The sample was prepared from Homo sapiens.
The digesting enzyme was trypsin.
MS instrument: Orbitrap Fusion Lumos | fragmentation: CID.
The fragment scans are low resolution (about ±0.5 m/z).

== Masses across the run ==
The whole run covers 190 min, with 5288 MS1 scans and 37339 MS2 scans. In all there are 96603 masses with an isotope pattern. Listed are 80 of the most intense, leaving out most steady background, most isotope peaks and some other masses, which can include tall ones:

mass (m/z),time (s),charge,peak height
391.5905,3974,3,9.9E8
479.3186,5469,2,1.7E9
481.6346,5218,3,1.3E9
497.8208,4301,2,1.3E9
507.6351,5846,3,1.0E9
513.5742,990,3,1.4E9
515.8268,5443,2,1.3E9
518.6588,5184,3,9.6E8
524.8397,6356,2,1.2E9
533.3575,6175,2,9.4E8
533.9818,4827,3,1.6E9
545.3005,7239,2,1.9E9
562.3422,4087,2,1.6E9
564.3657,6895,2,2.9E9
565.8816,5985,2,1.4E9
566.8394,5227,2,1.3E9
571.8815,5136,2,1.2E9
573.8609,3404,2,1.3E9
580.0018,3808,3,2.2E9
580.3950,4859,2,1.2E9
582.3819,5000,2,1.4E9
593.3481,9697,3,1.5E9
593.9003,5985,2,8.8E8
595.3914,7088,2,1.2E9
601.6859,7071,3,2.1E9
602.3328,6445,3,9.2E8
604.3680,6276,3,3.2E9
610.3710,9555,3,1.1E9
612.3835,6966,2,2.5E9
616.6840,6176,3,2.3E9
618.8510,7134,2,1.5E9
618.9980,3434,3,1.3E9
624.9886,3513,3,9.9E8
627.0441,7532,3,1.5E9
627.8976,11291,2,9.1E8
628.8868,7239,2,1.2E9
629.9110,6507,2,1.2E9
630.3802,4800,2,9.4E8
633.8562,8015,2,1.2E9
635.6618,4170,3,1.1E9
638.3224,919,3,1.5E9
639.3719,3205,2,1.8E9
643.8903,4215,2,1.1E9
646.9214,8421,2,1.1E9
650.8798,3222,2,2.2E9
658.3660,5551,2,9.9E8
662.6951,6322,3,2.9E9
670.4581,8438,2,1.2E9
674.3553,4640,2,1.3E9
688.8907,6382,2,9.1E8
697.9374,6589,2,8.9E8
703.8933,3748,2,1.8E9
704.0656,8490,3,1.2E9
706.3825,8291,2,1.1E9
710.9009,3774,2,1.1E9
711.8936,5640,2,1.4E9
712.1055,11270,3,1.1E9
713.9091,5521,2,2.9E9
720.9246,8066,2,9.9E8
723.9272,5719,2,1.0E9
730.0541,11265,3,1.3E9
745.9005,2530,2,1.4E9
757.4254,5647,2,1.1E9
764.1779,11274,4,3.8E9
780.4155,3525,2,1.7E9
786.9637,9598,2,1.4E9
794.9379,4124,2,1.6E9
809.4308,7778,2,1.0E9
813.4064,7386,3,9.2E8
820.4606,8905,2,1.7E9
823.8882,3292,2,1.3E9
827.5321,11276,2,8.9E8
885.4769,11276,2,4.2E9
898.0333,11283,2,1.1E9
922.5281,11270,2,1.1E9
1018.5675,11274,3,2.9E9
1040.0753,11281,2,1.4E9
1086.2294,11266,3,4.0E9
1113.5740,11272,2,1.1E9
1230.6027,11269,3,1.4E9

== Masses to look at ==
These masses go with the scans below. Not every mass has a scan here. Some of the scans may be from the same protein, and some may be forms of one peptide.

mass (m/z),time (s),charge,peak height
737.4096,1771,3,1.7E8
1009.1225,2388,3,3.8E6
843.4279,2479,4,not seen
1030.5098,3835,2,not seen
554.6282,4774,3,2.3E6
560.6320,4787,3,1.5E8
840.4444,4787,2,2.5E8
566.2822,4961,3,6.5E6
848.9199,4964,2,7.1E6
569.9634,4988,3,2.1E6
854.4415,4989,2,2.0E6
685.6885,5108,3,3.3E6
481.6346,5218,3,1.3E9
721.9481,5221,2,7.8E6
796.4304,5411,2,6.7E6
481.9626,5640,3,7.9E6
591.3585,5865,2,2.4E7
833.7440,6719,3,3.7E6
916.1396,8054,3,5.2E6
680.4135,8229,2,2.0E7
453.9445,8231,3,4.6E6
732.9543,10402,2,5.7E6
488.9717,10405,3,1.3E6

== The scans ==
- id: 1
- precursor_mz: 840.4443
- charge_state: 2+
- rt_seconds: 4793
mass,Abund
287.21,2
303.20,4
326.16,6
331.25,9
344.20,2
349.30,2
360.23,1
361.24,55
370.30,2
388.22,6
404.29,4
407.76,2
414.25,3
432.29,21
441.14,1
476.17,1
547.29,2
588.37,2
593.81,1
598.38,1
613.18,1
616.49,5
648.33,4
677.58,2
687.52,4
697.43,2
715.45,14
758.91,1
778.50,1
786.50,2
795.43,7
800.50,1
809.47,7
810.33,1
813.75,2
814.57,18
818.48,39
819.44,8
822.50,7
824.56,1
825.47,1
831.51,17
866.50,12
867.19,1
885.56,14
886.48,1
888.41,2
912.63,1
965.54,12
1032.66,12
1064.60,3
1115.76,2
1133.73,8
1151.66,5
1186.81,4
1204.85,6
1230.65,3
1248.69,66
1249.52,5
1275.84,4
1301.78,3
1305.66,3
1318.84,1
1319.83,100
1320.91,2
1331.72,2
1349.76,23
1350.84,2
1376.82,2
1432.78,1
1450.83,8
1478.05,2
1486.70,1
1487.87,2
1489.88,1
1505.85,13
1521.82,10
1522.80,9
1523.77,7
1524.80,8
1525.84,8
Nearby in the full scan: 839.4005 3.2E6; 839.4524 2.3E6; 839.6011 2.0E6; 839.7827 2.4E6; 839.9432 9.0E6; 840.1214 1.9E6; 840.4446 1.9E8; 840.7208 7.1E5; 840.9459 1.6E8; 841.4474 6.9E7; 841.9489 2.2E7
Interpreted peaks: 303.20 a1 | 331.25 b1 | 361.24 y3 | 404.29 a2 | 414.25 b2-H2O | 432.29 b2 | 547.29 y5 | 588.37 a4 | 616.49 b4 | 648.33 y6 | 687.52 a5 | 715.45 b5 | 786.50 a6 | 795.43 y7 | 814.57 b6 | 831.51 precursor-H2O(2+) | 866.50 y8 | 885.56 b7 | 886.48 b7 13C | 965.54 y9 | 1032.66 b8 | 1064.60 y10 | 1133.73 b9 | 1151.66 y11 | 1186.81 b10-H2O | 1204.85 b10 | 1230.65 y12-H2O | 1248.69 y12 | 1249.52 y12 13C | 1301.78 b11-H2O | 1319.83 b11 | 1320.91 b11 13C | 1331.72 y13-H2O | 1349.76 y13 | 1350.84 y13 13C | 1376.82 b12 | 1487.87 b13-H2O | 1505.85 b13
Interpretation: [TMT6plex]-TTPSVVAFTADGER - 99%

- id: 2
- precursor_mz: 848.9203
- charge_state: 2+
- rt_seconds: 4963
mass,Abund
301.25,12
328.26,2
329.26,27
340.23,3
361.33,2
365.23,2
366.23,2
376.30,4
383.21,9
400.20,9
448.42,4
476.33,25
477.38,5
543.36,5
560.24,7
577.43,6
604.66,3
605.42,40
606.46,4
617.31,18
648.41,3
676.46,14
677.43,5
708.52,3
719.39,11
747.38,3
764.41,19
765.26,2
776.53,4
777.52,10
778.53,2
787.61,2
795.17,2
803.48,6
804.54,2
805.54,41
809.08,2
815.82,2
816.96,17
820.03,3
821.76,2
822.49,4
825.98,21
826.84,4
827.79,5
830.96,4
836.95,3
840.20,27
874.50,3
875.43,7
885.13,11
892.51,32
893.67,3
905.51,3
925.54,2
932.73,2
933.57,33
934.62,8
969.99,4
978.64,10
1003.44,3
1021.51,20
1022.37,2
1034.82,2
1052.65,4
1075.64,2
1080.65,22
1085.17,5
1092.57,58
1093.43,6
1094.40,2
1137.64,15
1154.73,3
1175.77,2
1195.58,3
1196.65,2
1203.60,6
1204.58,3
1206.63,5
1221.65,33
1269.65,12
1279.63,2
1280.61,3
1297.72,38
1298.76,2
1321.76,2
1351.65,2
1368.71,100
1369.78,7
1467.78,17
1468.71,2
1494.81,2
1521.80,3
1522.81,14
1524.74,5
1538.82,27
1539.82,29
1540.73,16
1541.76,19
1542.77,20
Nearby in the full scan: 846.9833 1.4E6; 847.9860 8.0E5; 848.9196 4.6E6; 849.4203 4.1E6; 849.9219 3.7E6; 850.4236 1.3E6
Interpreted peaks: 301.25 a1 | 329.26 b1 | 400.20 y3 | 448.42 a2 | 476.33 b2 | 477.38 b2 13C | 543.36 y4-NH3 | 560.24 y4 | 577.43 a3 | 605.42 b3 | 606.46 b3 13C | 617.31 y5 | 648.41 a4 | 676.46 b4 | 677.43 b4 13C | 747.38 y6-NH3 | 764.41 y6 | 765.26 y6 13C | 777.52 a5 | 805.54 b5 | 840.20 precursor-H2O(2+) | 874.50 y7-H2O | 875.43 y7-NH3 | 892.51 y7 | 893.67 y7 13C | 933.57 b6 | 934.62 b6 13C | 1003.44 y8-H2O | 1021.51 y8 | 1022.37 y8 13C | 1052.65 a7 | 1075.64 y9-NH3 | 1080.65 b7 | 1092.57 y9 | 1093.43 y9 13C | 1137.64 b8 | 1203.60 y10-H2O | 1221.65 y10 | 1269.65 a9 | 1279.63 b9-H2O | 1280.61 b9-NH3 | 1297.72 b9 | 1298.76 b9 13C | 1368.71 y11 | 1369.78 y11 13C | 1522.81 b11
Interpretation: [TMT6plex]-VFEAEQFGC[Carbamidomethyl]PQR - 99%

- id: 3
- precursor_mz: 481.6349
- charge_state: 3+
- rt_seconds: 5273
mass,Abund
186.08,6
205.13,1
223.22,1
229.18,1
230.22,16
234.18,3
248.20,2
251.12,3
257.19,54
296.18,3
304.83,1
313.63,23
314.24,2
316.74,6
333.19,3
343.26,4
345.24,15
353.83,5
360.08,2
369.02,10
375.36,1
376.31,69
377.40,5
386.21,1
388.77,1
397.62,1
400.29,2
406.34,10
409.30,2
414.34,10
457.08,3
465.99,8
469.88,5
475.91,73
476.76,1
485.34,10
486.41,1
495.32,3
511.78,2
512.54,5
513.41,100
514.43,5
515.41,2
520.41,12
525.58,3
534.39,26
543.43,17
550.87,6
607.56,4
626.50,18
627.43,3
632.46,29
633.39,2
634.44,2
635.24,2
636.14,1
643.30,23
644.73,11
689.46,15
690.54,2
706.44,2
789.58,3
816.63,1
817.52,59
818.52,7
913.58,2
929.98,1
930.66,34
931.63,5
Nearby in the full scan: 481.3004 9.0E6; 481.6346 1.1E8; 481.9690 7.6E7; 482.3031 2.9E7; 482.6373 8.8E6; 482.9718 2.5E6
Interpreted peaks: 257.19 y2(2+) | 316.74 b4(2+) | 343.26 b1 | 345.24 b5(2+) | 376.31 y1 | 377.40 y1 13C | 406.34 y5(2+) | 409.30 b6(2+) | 414.34 b2 | 465.99 b7(2+) | 475.91 precursor-H2O(3+) | 485.34 b3 | 486.41 b3 13C | 513.41 y2 | 514.43 y2 13C | 534.39 b8(2+) | 550.87 y8(2+) | 626.50 y3 | 627.43 y3 13C | 632.46 b4 | 633.39 b4 13C | 689.46 b5 | 690.54 b5 13C | 817.52 b6 | 818.52 b6 13C | 930.66 b7 | 931.63 b7 13C
Interpretation: [TMT6plex]-LAAFGQLHK[TMT6plex] - 99%

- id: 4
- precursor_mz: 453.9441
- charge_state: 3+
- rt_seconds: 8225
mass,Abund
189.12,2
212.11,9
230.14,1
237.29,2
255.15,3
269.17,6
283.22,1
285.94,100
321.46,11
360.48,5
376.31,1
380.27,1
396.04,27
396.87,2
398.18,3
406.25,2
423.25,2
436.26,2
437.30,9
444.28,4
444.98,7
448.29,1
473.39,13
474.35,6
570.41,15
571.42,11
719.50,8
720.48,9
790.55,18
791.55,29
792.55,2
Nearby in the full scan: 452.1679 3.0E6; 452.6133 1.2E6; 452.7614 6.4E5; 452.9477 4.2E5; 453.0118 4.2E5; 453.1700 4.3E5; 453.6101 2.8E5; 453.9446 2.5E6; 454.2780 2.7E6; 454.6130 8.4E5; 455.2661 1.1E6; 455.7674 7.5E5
Interpreted peaks: 285.94 y3(2+) | 321.46 y4(2+) | 360.48 b4(2+) | 396.04 b5(2+) | 444.28 b6(2+) | 473.39 y2 | 570.41 y3 | 719.50 b4 | 790.55 b5
Interpretation: [TMT6plex]-WFGVAPPK[TMT6plex] - 95%

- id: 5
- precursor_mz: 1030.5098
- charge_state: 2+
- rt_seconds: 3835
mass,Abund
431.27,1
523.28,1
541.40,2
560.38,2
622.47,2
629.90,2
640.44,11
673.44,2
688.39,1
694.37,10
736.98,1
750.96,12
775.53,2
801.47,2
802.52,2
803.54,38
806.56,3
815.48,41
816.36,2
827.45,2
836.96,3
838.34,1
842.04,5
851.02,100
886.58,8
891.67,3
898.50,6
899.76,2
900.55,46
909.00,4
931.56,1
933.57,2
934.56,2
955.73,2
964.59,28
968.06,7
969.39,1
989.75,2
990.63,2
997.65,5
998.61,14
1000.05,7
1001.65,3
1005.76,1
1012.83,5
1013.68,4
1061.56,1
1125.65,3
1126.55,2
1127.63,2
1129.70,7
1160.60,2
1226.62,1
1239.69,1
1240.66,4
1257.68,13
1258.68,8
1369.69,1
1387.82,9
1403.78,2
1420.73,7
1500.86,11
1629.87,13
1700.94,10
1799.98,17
Interpreted peaks: 431.27 y4 | 541.40 b3 | 560.38 y5 | 622.47 b4-H2O | 640.44 b4 | 673.44 y6 | 694.37 b10(2+) | 750.96 b11(2+) | 803.54 b5 | 815.48 b12(2+) | 842.04 b13-H2O(2+) | 851.02 b13(2+) | 900.55 b6 | 964.59 b15(2+) | 1001.65 b7 | 1129.70 b8 | 1239.69 y11-H2O | 1257.68 y11 | 1369.69 b10-H2O | 1387.82 b10 | 1420.73 y12 | 1500.86 b11 | 1629.87 b12 | 1700.94 b13 | 1799.98 b14
Interpretation: [TMT6plex]-HSSVYPTQEELEAVQN - 99%

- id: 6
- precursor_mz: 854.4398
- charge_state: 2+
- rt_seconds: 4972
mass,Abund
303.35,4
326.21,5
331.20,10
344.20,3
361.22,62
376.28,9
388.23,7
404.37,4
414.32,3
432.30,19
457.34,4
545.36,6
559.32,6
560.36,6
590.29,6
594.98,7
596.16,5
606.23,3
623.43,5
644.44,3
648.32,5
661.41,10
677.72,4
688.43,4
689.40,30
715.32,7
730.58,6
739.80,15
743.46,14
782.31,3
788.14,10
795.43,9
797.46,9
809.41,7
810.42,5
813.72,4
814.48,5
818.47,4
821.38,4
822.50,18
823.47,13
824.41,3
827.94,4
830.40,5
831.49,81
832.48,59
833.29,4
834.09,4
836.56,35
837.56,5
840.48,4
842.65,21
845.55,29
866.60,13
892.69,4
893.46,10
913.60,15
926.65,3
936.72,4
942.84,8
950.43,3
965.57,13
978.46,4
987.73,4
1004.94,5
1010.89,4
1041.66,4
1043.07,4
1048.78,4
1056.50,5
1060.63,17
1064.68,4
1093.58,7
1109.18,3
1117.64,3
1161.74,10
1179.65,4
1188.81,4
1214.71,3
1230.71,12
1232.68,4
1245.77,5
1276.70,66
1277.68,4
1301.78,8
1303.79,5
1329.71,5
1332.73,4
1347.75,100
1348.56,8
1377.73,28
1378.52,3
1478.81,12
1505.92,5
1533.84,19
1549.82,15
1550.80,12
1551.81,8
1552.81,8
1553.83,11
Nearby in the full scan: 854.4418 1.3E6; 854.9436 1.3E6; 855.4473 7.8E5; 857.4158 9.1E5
Compared with scan 1, the neutral mass is about 27.99 Da heavier. Recurring here: scan 1's b1, b2, y3, y6, y7, y8, y9 and y10. Moved by the same mass: that scan's b4 to 644.44, b5 to 743.46, b6 to 842.65, b7 to 913.60, b8 to 1060.63.
Interpreted peaks: 303.35 a1 | 331.20 b1 | 344.20 y3-NH3 | 361.22 y3 | 404.37 a2 | 414.32 b2-H2O | 432.30 b2 | 644.44 b4 | 648.32 y6 | 689.40 y13(2+) | 743.46 b5 | 795.43 y7 | 814.48 a6 | 842.65 b6 | 845.55 precursor-H2O(2+) | 866.60 y8 | 913.60 b7 | 965.57 y9 | 1060.63 b8 | 1064.68 y10 | 1161.74 b9 | 1179.65 y11 | 1214.71 b10-H2O | 1232.68 b10 | 1276.70 y12 | 1277.68 y12 13C | 1329.71 b11-H2O | 1347.75 b11 | 1348.56 b11 13C | 1377.73 y13 | 1533.84 b13
Interpretation: [TMT6plex]-TTPS[Formyl]VVAFTADGER - 90%

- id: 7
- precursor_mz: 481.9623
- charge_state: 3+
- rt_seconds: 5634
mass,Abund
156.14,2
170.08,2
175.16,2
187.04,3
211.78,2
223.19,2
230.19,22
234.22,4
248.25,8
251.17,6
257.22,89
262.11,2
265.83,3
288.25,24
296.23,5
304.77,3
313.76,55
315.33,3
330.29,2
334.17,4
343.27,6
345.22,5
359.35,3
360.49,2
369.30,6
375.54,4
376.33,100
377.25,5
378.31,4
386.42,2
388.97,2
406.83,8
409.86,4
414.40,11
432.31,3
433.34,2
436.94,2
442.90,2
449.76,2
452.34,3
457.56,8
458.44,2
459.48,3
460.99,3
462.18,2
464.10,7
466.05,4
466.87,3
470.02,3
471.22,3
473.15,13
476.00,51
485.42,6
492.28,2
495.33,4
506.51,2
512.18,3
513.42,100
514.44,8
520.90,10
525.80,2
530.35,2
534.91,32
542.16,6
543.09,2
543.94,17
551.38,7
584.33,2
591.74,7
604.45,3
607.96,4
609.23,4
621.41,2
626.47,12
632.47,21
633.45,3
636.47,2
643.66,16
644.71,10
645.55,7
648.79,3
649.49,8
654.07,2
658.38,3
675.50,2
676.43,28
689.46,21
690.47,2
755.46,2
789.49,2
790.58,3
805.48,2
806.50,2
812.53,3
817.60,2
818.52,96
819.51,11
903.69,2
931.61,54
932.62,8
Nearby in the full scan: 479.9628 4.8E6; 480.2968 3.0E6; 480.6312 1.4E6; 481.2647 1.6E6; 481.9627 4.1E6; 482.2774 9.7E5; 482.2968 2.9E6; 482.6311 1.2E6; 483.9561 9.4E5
Against scan 3, the neutral mass is about 0.98 Da heavier. Shared peaks include that scan's b3, b4, b5, y1, y2, y2(2+), y3 and y5(2+).
Interpreted peaks: 257.22 y2(2+) | 313.76 y3(2+) | 315.33 a1 | 343.27 b1 | 359.35 y1-NH3 | 376.33 y1 | 377.25 y1 13C | 386.42 a2 | 406.83 y5(2+) | 414.40 b2 | 457.56 b7-H2O(2+) | 476.00 precursor-H2O(3+) | 485.42 b3 | 513.42 y2 | 514.44 y2 13C | 534.91 b8(2+) | 551.38 y8(2+) | 626.47 y3 | 632.47 b4 | 633.45 b4 13C | 689.46 b5 | 690.47 b5 13C | 755.46 y4 | 812.53 y5 | 818.52 b6 | 819.51 b6 13C | 931.61 b7 | 932.62 b7 13C
Interpretation: [TMT6plex]-LAAFGQ[Deamidated]LHK[TMT6plex] - 99%

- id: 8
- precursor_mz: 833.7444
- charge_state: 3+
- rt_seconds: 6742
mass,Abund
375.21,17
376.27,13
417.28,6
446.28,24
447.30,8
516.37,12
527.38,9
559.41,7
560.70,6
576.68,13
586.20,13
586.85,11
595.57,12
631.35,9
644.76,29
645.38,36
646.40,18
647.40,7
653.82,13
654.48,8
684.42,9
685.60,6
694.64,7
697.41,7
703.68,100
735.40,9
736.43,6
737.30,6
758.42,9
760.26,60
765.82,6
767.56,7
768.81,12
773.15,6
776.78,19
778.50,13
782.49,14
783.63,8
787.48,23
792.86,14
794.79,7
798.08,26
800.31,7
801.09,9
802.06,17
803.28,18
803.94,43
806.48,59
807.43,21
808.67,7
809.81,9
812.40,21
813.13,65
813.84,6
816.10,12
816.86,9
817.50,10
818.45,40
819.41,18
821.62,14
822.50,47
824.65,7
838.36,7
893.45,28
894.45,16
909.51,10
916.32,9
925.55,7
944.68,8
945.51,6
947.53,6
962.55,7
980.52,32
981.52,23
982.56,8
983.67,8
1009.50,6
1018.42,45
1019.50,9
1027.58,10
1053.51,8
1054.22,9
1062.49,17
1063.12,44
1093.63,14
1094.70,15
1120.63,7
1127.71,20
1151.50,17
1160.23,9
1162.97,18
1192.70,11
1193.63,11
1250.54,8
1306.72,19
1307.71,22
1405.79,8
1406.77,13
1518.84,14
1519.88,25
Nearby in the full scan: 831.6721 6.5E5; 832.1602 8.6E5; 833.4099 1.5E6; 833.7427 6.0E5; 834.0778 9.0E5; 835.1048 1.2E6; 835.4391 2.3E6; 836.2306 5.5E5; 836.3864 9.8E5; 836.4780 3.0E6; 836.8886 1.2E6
Interpreted peaks: 375.21 y3 | 446.28 y4 | 447.30 y4 13C | 559.41 y5 | 653.82 b10(2+) | 694.64 b11-H2O(2+) | 703.68 b11(2+) | 760.26 b12(2+) | 798.08 y15(2+) | 806.48 y7 | 807.43 y7 13C | 893.45 y8 | 894.45 y8 13C | 962.55 y9-H2O | 980.52 y9 | 981.52 y9 13C | 1062.49 b18(2+) | 1093.63 y10 | 1120.63 b8 | 1192.70 y11 | 1306.72 b10 | 1405.79 b11 | 1518.84 b12
Interpretation: [TMT6plex]-EELDSTDTSVVISSC[Carbamidomethyl]SLAEAR selected as M+1 - 99%

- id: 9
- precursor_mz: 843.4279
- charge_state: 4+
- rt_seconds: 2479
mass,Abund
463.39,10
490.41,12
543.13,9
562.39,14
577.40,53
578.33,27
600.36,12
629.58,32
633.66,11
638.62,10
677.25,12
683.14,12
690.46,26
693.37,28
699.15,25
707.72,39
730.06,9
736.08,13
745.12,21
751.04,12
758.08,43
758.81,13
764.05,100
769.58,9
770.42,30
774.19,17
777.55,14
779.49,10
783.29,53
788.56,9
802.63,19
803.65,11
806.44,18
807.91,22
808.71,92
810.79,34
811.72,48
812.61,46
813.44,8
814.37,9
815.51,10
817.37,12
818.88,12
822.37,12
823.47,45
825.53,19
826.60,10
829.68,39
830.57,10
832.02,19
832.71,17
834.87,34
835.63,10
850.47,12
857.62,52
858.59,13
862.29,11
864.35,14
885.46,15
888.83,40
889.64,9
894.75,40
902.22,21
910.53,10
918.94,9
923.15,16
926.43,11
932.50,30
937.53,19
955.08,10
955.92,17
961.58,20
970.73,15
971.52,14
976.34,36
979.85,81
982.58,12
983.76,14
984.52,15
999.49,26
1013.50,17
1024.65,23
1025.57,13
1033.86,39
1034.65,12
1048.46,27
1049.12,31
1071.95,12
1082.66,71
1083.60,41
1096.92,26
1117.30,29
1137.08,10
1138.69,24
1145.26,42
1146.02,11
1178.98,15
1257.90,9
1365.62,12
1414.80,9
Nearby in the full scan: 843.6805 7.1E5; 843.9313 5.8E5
Interpreted peaks: 490.41 y2 | 577.40 y3 | 578.33 y3 13C | 600.36 b3 | 690.46 y4 | 707.72 b11(2+) | 764.05 y19(3+) | 770.42 b5 | 783.29 b20(3+) | 850.47 y5 | 857.62 b6 | 858.59 b6 13C | 894.75 b23(3+) | 932.50 b24(3+) | 937.53 y6 | 979.85 y16(2+) | 1024.65 y7 | 1025.57 y7 13C | 1048.46 y17(2+) or b18(2+) | 1082.66 b8 | 1083.60 b8 13C | 1096.92 y18(2+) | 1117.30 b19(2+) | 1138.69 y8 | 1145.26 y19(2+) | 1257.90 y21(2+)
Interpretation: [TMT6plex]-QNQVASPQPPHPGEITNAHNSSC[Carbamidomethyl]ISNK[TMT6plex] - 99%

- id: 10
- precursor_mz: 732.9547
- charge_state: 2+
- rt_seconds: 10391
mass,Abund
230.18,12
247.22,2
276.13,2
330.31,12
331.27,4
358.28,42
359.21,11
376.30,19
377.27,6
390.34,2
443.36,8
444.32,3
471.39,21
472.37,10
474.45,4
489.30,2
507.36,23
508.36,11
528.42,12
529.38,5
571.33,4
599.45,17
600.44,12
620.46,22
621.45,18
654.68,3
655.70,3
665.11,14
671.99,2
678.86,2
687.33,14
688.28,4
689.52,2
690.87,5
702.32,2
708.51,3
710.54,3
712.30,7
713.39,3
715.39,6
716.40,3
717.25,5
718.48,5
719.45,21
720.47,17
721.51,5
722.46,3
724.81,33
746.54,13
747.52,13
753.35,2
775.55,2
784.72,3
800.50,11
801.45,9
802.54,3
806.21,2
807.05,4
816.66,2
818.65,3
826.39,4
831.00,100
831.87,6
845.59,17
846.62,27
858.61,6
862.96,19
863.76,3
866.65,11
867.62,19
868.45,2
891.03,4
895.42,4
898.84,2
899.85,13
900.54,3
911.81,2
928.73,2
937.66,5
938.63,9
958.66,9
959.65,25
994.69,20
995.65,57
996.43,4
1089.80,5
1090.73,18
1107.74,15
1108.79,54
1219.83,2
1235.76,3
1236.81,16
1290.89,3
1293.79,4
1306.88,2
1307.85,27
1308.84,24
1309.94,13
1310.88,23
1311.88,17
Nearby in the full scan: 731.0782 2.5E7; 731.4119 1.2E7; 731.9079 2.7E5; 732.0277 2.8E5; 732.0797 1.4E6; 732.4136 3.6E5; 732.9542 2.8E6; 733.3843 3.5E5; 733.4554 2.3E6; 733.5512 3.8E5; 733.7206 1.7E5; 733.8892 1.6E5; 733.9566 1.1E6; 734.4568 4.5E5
Interpreted peaks: 330.31 a1 | 358.28 b1 | 359.21 b1 13C | 376.30 y1 | 377.27 y1 13C | 443.36 a2 | 471.39 b2 | 507.36 y2 | 528.42 b3 | 529.38 b3 13C | 599.45 b4 | 620.46 y3 | 718.48 a5 | 719.45 y4 | 724.81 precursor-NH3(2+) | 746.54 b5 | 845.59 b6 | 866.65 y5 | 937.66 y6 | 958.66 b7 | 994.69 y7 | 1090.73 y8-NH3 | 1107.74 y8
Interpretation: [TMT6plex]-QIGAFVLMK[TMT6plex] - 99%

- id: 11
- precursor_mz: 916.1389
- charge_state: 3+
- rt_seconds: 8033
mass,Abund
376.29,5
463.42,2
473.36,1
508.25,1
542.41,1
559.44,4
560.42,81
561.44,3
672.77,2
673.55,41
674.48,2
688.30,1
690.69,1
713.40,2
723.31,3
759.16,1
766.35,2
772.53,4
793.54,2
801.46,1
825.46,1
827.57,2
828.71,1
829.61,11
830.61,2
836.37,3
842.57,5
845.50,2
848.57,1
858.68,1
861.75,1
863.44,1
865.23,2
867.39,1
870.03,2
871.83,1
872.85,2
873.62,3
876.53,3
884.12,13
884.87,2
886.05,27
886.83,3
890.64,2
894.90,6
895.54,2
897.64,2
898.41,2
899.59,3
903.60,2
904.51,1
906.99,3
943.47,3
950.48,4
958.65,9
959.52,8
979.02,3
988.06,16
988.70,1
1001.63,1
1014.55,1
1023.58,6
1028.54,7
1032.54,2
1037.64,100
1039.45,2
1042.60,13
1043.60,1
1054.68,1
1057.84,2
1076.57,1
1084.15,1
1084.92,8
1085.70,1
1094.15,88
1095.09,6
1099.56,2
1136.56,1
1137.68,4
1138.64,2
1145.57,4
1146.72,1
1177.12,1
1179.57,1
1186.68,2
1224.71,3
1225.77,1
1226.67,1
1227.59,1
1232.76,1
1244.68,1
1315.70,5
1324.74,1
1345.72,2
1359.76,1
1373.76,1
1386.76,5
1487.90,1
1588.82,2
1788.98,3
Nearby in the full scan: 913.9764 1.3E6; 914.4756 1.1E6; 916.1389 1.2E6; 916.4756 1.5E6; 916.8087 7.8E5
Interpreted peaks: 376.29 y1 | 560.42 y3 | 561.44 y3 13C | 673.55 y4 | 674.48 y4 13C | 829.61 y6 | 830.61 y6 13C | 836.37 b15-H2O(2+) | 842.57 b6 | 845.50 b15(2+) | 886.05 b16-H2O(2+) | 894.90 b16(2+) | 943.47 b7 | 950.48 b17-H2O(2+) | 958.65 y7 | 979.02 b18-H2O(2+) | 988.06 b18(2+) | 1028.54 b19-H2O(2+) | 1037.64 b19(2+) | 1042.60 b8 | 1043.60 b8 13C | 1094.15 b20(2+) | 1099.56 b9 | 1186.68 b10 | 1315.70 b11 | 1386.76 b12 | 1588.82 b14 | 1788.98 b16
Interpretation: [TMT6plex]-EEGPAETVGSEASDTVEGVLPSK[TMT6plex] - 99%

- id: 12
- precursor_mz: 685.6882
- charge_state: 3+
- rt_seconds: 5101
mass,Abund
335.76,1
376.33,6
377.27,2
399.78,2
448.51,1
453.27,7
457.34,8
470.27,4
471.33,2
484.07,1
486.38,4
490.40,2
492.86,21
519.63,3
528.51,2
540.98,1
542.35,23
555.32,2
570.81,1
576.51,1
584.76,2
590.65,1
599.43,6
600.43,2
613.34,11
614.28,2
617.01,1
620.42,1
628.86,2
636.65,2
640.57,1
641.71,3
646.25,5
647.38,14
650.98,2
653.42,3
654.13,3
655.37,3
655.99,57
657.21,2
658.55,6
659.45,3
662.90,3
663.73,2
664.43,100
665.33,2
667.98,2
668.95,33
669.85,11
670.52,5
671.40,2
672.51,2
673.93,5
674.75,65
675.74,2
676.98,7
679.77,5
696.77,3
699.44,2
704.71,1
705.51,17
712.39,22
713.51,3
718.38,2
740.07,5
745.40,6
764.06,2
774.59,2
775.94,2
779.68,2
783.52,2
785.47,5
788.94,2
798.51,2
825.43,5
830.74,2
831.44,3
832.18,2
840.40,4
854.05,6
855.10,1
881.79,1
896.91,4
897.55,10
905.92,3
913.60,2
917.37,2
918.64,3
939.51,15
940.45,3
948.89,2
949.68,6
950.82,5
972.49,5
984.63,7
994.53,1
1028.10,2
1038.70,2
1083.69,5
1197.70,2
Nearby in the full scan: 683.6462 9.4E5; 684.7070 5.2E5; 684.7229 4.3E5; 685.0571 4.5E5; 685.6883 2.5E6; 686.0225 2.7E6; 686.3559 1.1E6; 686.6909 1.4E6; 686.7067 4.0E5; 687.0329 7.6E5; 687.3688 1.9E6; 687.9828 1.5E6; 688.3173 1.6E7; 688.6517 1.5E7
Interpreted peaks: nothing assigned
Interpretation: no peptide assigned

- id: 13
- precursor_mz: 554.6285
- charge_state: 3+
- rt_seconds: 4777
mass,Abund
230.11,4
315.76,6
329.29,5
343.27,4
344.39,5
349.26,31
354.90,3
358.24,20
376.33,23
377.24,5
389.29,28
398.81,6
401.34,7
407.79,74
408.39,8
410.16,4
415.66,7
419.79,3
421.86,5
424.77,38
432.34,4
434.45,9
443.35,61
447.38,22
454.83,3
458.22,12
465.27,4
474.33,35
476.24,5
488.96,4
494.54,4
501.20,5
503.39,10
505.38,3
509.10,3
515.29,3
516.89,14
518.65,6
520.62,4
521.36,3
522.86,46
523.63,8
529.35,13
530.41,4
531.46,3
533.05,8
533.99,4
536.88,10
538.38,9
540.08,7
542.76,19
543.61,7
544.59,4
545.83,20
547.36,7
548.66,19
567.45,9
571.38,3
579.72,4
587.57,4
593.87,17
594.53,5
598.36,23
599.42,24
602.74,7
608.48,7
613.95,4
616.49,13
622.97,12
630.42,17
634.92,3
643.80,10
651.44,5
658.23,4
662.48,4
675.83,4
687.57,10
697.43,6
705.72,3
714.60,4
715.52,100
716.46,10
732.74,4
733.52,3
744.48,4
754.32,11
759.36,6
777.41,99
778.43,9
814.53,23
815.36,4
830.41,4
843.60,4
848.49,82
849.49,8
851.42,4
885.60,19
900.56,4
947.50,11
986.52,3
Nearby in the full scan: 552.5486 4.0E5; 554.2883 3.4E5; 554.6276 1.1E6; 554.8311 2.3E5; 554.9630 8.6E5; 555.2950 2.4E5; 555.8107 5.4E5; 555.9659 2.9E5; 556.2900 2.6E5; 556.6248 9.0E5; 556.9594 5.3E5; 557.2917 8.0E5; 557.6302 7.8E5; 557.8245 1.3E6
Interpreted peaks: nothing assigned
Interpretation: unknown

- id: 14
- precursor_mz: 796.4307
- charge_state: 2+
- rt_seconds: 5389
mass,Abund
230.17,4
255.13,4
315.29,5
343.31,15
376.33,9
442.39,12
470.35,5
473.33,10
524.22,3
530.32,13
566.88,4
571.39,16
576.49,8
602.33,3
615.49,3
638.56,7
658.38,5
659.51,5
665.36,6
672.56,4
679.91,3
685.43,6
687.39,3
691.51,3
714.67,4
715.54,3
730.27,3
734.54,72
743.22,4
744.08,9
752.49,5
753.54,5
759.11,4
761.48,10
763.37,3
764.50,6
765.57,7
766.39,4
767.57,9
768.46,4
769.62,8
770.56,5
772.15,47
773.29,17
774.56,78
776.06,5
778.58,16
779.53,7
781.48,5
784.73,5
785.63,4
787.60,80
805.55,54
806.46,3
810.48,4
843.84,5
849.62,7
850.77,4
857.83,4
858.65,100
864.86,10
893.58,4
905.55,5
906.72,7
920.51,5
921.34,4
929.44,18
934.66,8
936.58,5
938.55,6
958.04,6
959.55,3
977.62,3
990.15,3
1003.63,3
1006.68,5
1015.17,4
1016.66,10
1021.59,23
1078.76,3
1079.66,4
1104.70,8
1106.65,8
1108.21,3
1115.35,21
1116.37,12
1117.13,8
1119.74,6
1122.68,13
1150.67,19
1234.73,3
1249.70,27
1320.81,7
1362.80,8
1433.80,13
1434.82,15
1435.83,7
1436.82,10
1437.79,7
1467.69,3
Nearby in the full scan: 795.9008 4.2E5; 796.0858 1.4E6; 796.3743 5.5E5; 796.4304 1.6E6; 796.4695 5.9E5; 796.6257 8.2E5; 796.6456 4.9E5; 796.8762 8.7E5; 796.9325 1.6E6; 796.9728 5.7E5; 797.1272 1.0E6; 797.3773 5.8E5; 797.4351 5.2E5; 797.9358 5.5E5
Interpreted peaks: 315.29 a1 | 343.31 b1 | 442.39 b2 | 470.35 y4 | 571.39 y5 or b3 | 658.38 y6 | 672.56 b4 | 769.62 b5-H2O | 805.55 y7 | 806.46 y7 13C | 920.51 y8 | 921.34 y8 13C | 934.66 b6 | 1021.59 y9 or b7 | 1104.70 b8-H2O | 1122.68 b8 | 1150.67 y10 | 1249.70 y11 | 1320.81 b10
Interpretation: [TMT6plex]-LVETDFSTPTPR - 99%

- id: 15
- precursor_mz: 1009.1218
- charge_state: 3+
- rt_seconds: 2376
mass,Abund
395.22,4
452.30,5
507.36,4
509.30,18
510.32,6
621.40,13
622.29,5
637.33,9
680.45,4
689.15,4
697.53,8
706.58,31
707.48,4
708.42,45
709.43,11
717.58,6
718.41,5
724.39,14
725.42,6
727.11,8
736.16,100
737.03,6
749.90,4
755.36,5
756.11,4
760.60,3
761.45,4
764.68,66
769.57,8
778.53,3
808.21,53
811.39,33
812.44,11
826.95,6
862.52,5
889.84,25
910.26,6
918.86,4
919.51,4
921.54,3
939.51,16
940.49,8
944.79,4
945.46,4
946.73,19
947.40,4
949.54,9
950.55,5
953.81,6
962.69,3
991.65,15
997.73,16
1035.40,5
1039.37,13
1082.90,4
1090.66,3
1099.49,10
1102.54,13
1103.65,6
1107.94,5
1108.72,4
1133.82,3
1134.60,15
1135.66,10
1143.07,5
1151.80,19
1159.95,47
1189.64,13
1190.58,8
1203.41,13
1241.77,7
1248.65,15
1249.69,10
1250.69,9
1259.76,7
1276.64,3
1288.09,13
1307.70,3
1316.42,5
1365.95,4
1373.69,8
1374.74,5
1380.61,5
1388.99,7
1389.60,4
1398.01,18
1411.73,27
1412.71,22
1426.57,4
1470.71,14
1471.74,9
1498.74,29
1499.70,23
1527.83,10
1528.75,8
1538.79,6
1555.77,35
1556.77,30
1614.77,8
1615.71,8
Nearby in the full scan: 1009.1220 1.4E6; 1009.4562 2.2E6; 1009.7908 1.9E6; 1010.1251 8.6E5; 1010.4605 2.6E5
Interpreted peaks: 395.22 y3 | 452.30 y4 | 507.36 b2 | 509.30 y5 | 510.32 y5 13C | 621.40 b3 | 622.29 b3 13C | 637.33 y6 | 680.45 a4 | 706.58 b11(2+) | 708.42 b4 | 709.43 b4 13C | 724.39 y7 | 725.42 y7 13C | 727.11 y14-H2O(2+) | 736.16 y14(2+) | 764.68 y15(2+) | 778.53 b13(2+) | 808.21 y16(2+) | 811.39 y8 | 812.44 y8 13C | 826.95 b14(2+) | 862.52 b6 | 889.84 y17(2+) | 939.51 y9 | 940.49 y9 13C | 946.73 y18(2+) | 949.54 b7 | 950.55 b7 13C | 962.69 b17(2+) | 1039.37 y20(2+) | 1102.54 y10 | 1103.65 y10 13C | 1134.60 b9 | 1135.66 b9 13C | 1151.80 b20(2+) | 1159.95 y23(2+) | 1189.64 y11 | 1190.58 y11 13C | 1203.41 y24(2+) | 1248.65 b10 | 1249.69 b10 13C | 1276.64 y12 | 1373.69 y13 | 1374.74 y13 13C | 1398.01 b25(2+) | 1411.73 b11 | 1412.71 b11 13C | 1470.71 y14 | 1471.74 y14 13C | 1498.74 b12 | 1499.70 b12 13C | 1527.83 y15 | 1528.75 y15 13C | 1555.77 b13 | 1556.77 b13 13C | 1614.77 y16 | 1615.71 y16 13C
Interpretation: [TMT6plex]-NYNSPGSGQNYSGPPSSYQSSQGGYGR - 99%

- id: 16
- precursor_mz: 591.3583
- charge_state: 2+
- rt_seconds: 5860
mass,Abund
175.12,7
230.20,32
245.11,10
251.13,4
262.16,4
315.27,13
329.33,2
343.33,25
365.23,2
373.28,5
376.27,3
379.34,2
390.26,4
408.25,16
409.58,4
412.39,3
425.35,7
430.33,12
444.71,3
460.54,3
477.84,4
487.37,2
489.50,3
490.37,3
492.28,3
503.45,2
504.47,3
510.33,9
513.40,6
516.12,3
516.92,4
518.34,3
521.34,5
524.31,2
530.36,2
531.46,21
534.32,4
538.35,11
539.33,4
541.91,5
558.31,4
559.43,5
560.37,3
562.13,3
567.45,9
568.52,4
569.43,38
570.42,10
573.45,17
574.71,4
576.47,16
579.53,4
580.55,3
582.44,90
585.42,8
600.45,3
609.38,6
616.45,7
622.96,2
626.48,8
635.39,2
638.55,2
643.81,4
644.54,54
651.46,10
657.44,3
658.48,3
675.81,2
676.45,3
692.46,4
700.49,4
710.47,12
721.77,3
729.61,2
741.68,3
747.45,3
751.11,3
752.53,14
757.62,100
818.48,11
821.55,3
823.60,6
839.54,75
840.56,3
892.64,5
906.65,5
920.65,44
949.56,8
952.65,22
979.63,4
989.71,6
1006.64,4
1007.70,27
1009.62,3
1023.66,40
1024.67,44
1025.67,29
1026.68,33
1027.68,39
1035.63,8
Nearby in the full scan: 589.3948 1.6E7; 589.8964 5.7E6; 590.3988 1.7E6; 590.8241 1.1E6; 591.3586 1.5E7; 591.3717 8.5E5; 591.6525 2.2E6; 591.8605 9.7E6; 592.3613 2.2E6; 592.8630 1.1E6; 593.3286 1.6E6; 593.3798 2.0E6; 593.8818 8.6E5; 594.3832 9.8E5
Interpreted peaks: 175.12 y1 | 245.11 y2-NH3 | 262.16 y2 | 315.27 a1 | 343.33 b1 | 408.25 y3-NH3 | 412.39 b2-H2O | 425.35 y3 | 430.33 b2 | 503.45 a3 | 513.40 b3-H2O | 521.34 y4-NH3 | 531.46 b3 | 538.35 y4 | 539.33 y4 13C | 582.44 precursor-H2O(2+) | 626.48 b4-H2O | 644.54 b4 | 651.46 y5 | 729.61 a5 | 752.53 y6 | 757.62 b5 | 821.55 y7-H2O | 839.54 y7 | 840.56 y7 13C | 920.65 b6 | 989.71 b7-H2O | 1007.70 b7
Interpretation: [TMT6plex]-LSTILYSR - 99%

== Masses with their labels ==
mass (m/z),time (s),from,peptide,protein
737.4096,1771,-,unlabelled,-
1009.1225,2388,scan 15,[TMT6plex]-NYNSPGSGQNYSGPPSSYQSSQGGYGR,ILF3
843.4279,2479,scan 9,[TMT6plex]-QNQVASPQPPHPGEITNAHNSSC[Carbamidomethyl]ISNK[TMT6plex],SUGP1
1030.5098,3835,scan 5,[TMT6plex]-HSSVYPTQEELEAVQN,ILF3
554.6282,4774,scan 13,unlabelled,-
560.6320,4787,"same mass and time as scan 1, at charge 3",[TMT6plex]-TTPSVVAFTADGER,HSPA9
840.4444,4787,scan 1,[TMT6plex]-TTPSVVAFTADGER,HSPA9
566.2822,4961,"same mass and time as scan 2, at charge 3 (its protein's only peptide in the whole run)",[TMT6plex]-VFEAEQFGC[Carbamidomethyl]PQR,FLCN (rests on one peptide)
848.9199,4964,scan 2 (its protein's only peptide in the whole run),[TMT6plex]-VFEAEQFGC[Carbamidomethyl]PQR,FLCN (rests on one peptide)
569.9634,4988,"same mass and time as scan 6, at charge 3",[TMT6plex]-TTPS[Formyl]VVAFTADGER,HSPA9
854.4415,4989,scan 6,[TMT6plex]-TTPS[Formyl]VVAFTADGER,HSPA9
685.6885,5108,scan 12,unlabelled,-
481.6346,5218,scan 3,[TMT6plex]-LAAFGQLHK[TMT6plex],ILF3
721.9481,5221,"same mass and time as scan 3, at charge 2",[TMT6plex]-LAAFGQLHK[TMT6plex],ILF3
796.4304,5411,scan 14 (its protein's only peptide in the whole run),[TMT6plex]-LVETDFSTPTPR,MIS18BP1 (rests on one peptide)
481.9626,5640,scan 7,[TMT6plex]-LAAFGQ[Deamidated]LHK[TMT6plex],ILF3
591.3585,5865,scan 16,[TMT6plex]-LSTILYSR,PSMB1
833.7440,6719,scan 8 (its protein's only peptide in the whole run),[TMT6plex]-EELDSTDTSVVISSC[Carbamidomethyl]SLAEAR selected as M+1,KIF21B (rests on one peptide)
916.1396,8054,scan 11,[TMT6plex]-EEGPAETVGSEASDTVEGVLPSK[TMT6plex],DIDO1
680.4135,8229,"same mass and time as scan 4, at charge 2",[TMT6plex]-WFGVAPPK[TMT6plex],SUGP1
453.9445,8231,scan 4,[TMT6plex]-WFGVAPPK[TMT6plex],SUGP1
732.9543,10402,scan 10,[TMT6plex]-QIGAFVLMK[TMT6plex],HSPA9
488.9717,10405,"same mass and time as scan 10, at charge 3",[TMT6plex]-QIGAFVLMK[TMT6plex],HSPA9

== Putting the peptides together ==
- Scans 1, 6 and 10: 2 peptides of Stress-70 protein, mitochondrial (HSPA9, P38646). These scans cover residues 86-99 and 165-173 of its 679 residues.
- Scans 3, 5, 7 and 15: 3 peptides of Interleukin enhancer-binding factor 3 (ILF3, Q12906). These scans cover residues 18-33, 324-332 and 857-883 of its 894 residues.
- Scans 4 and 9: 2 peptides of SURP and G-patch domain-containing protein 1 (SUGP1, Q8IWZ8). These scans cover residues 17-24 and 56-82 of its 645 residues.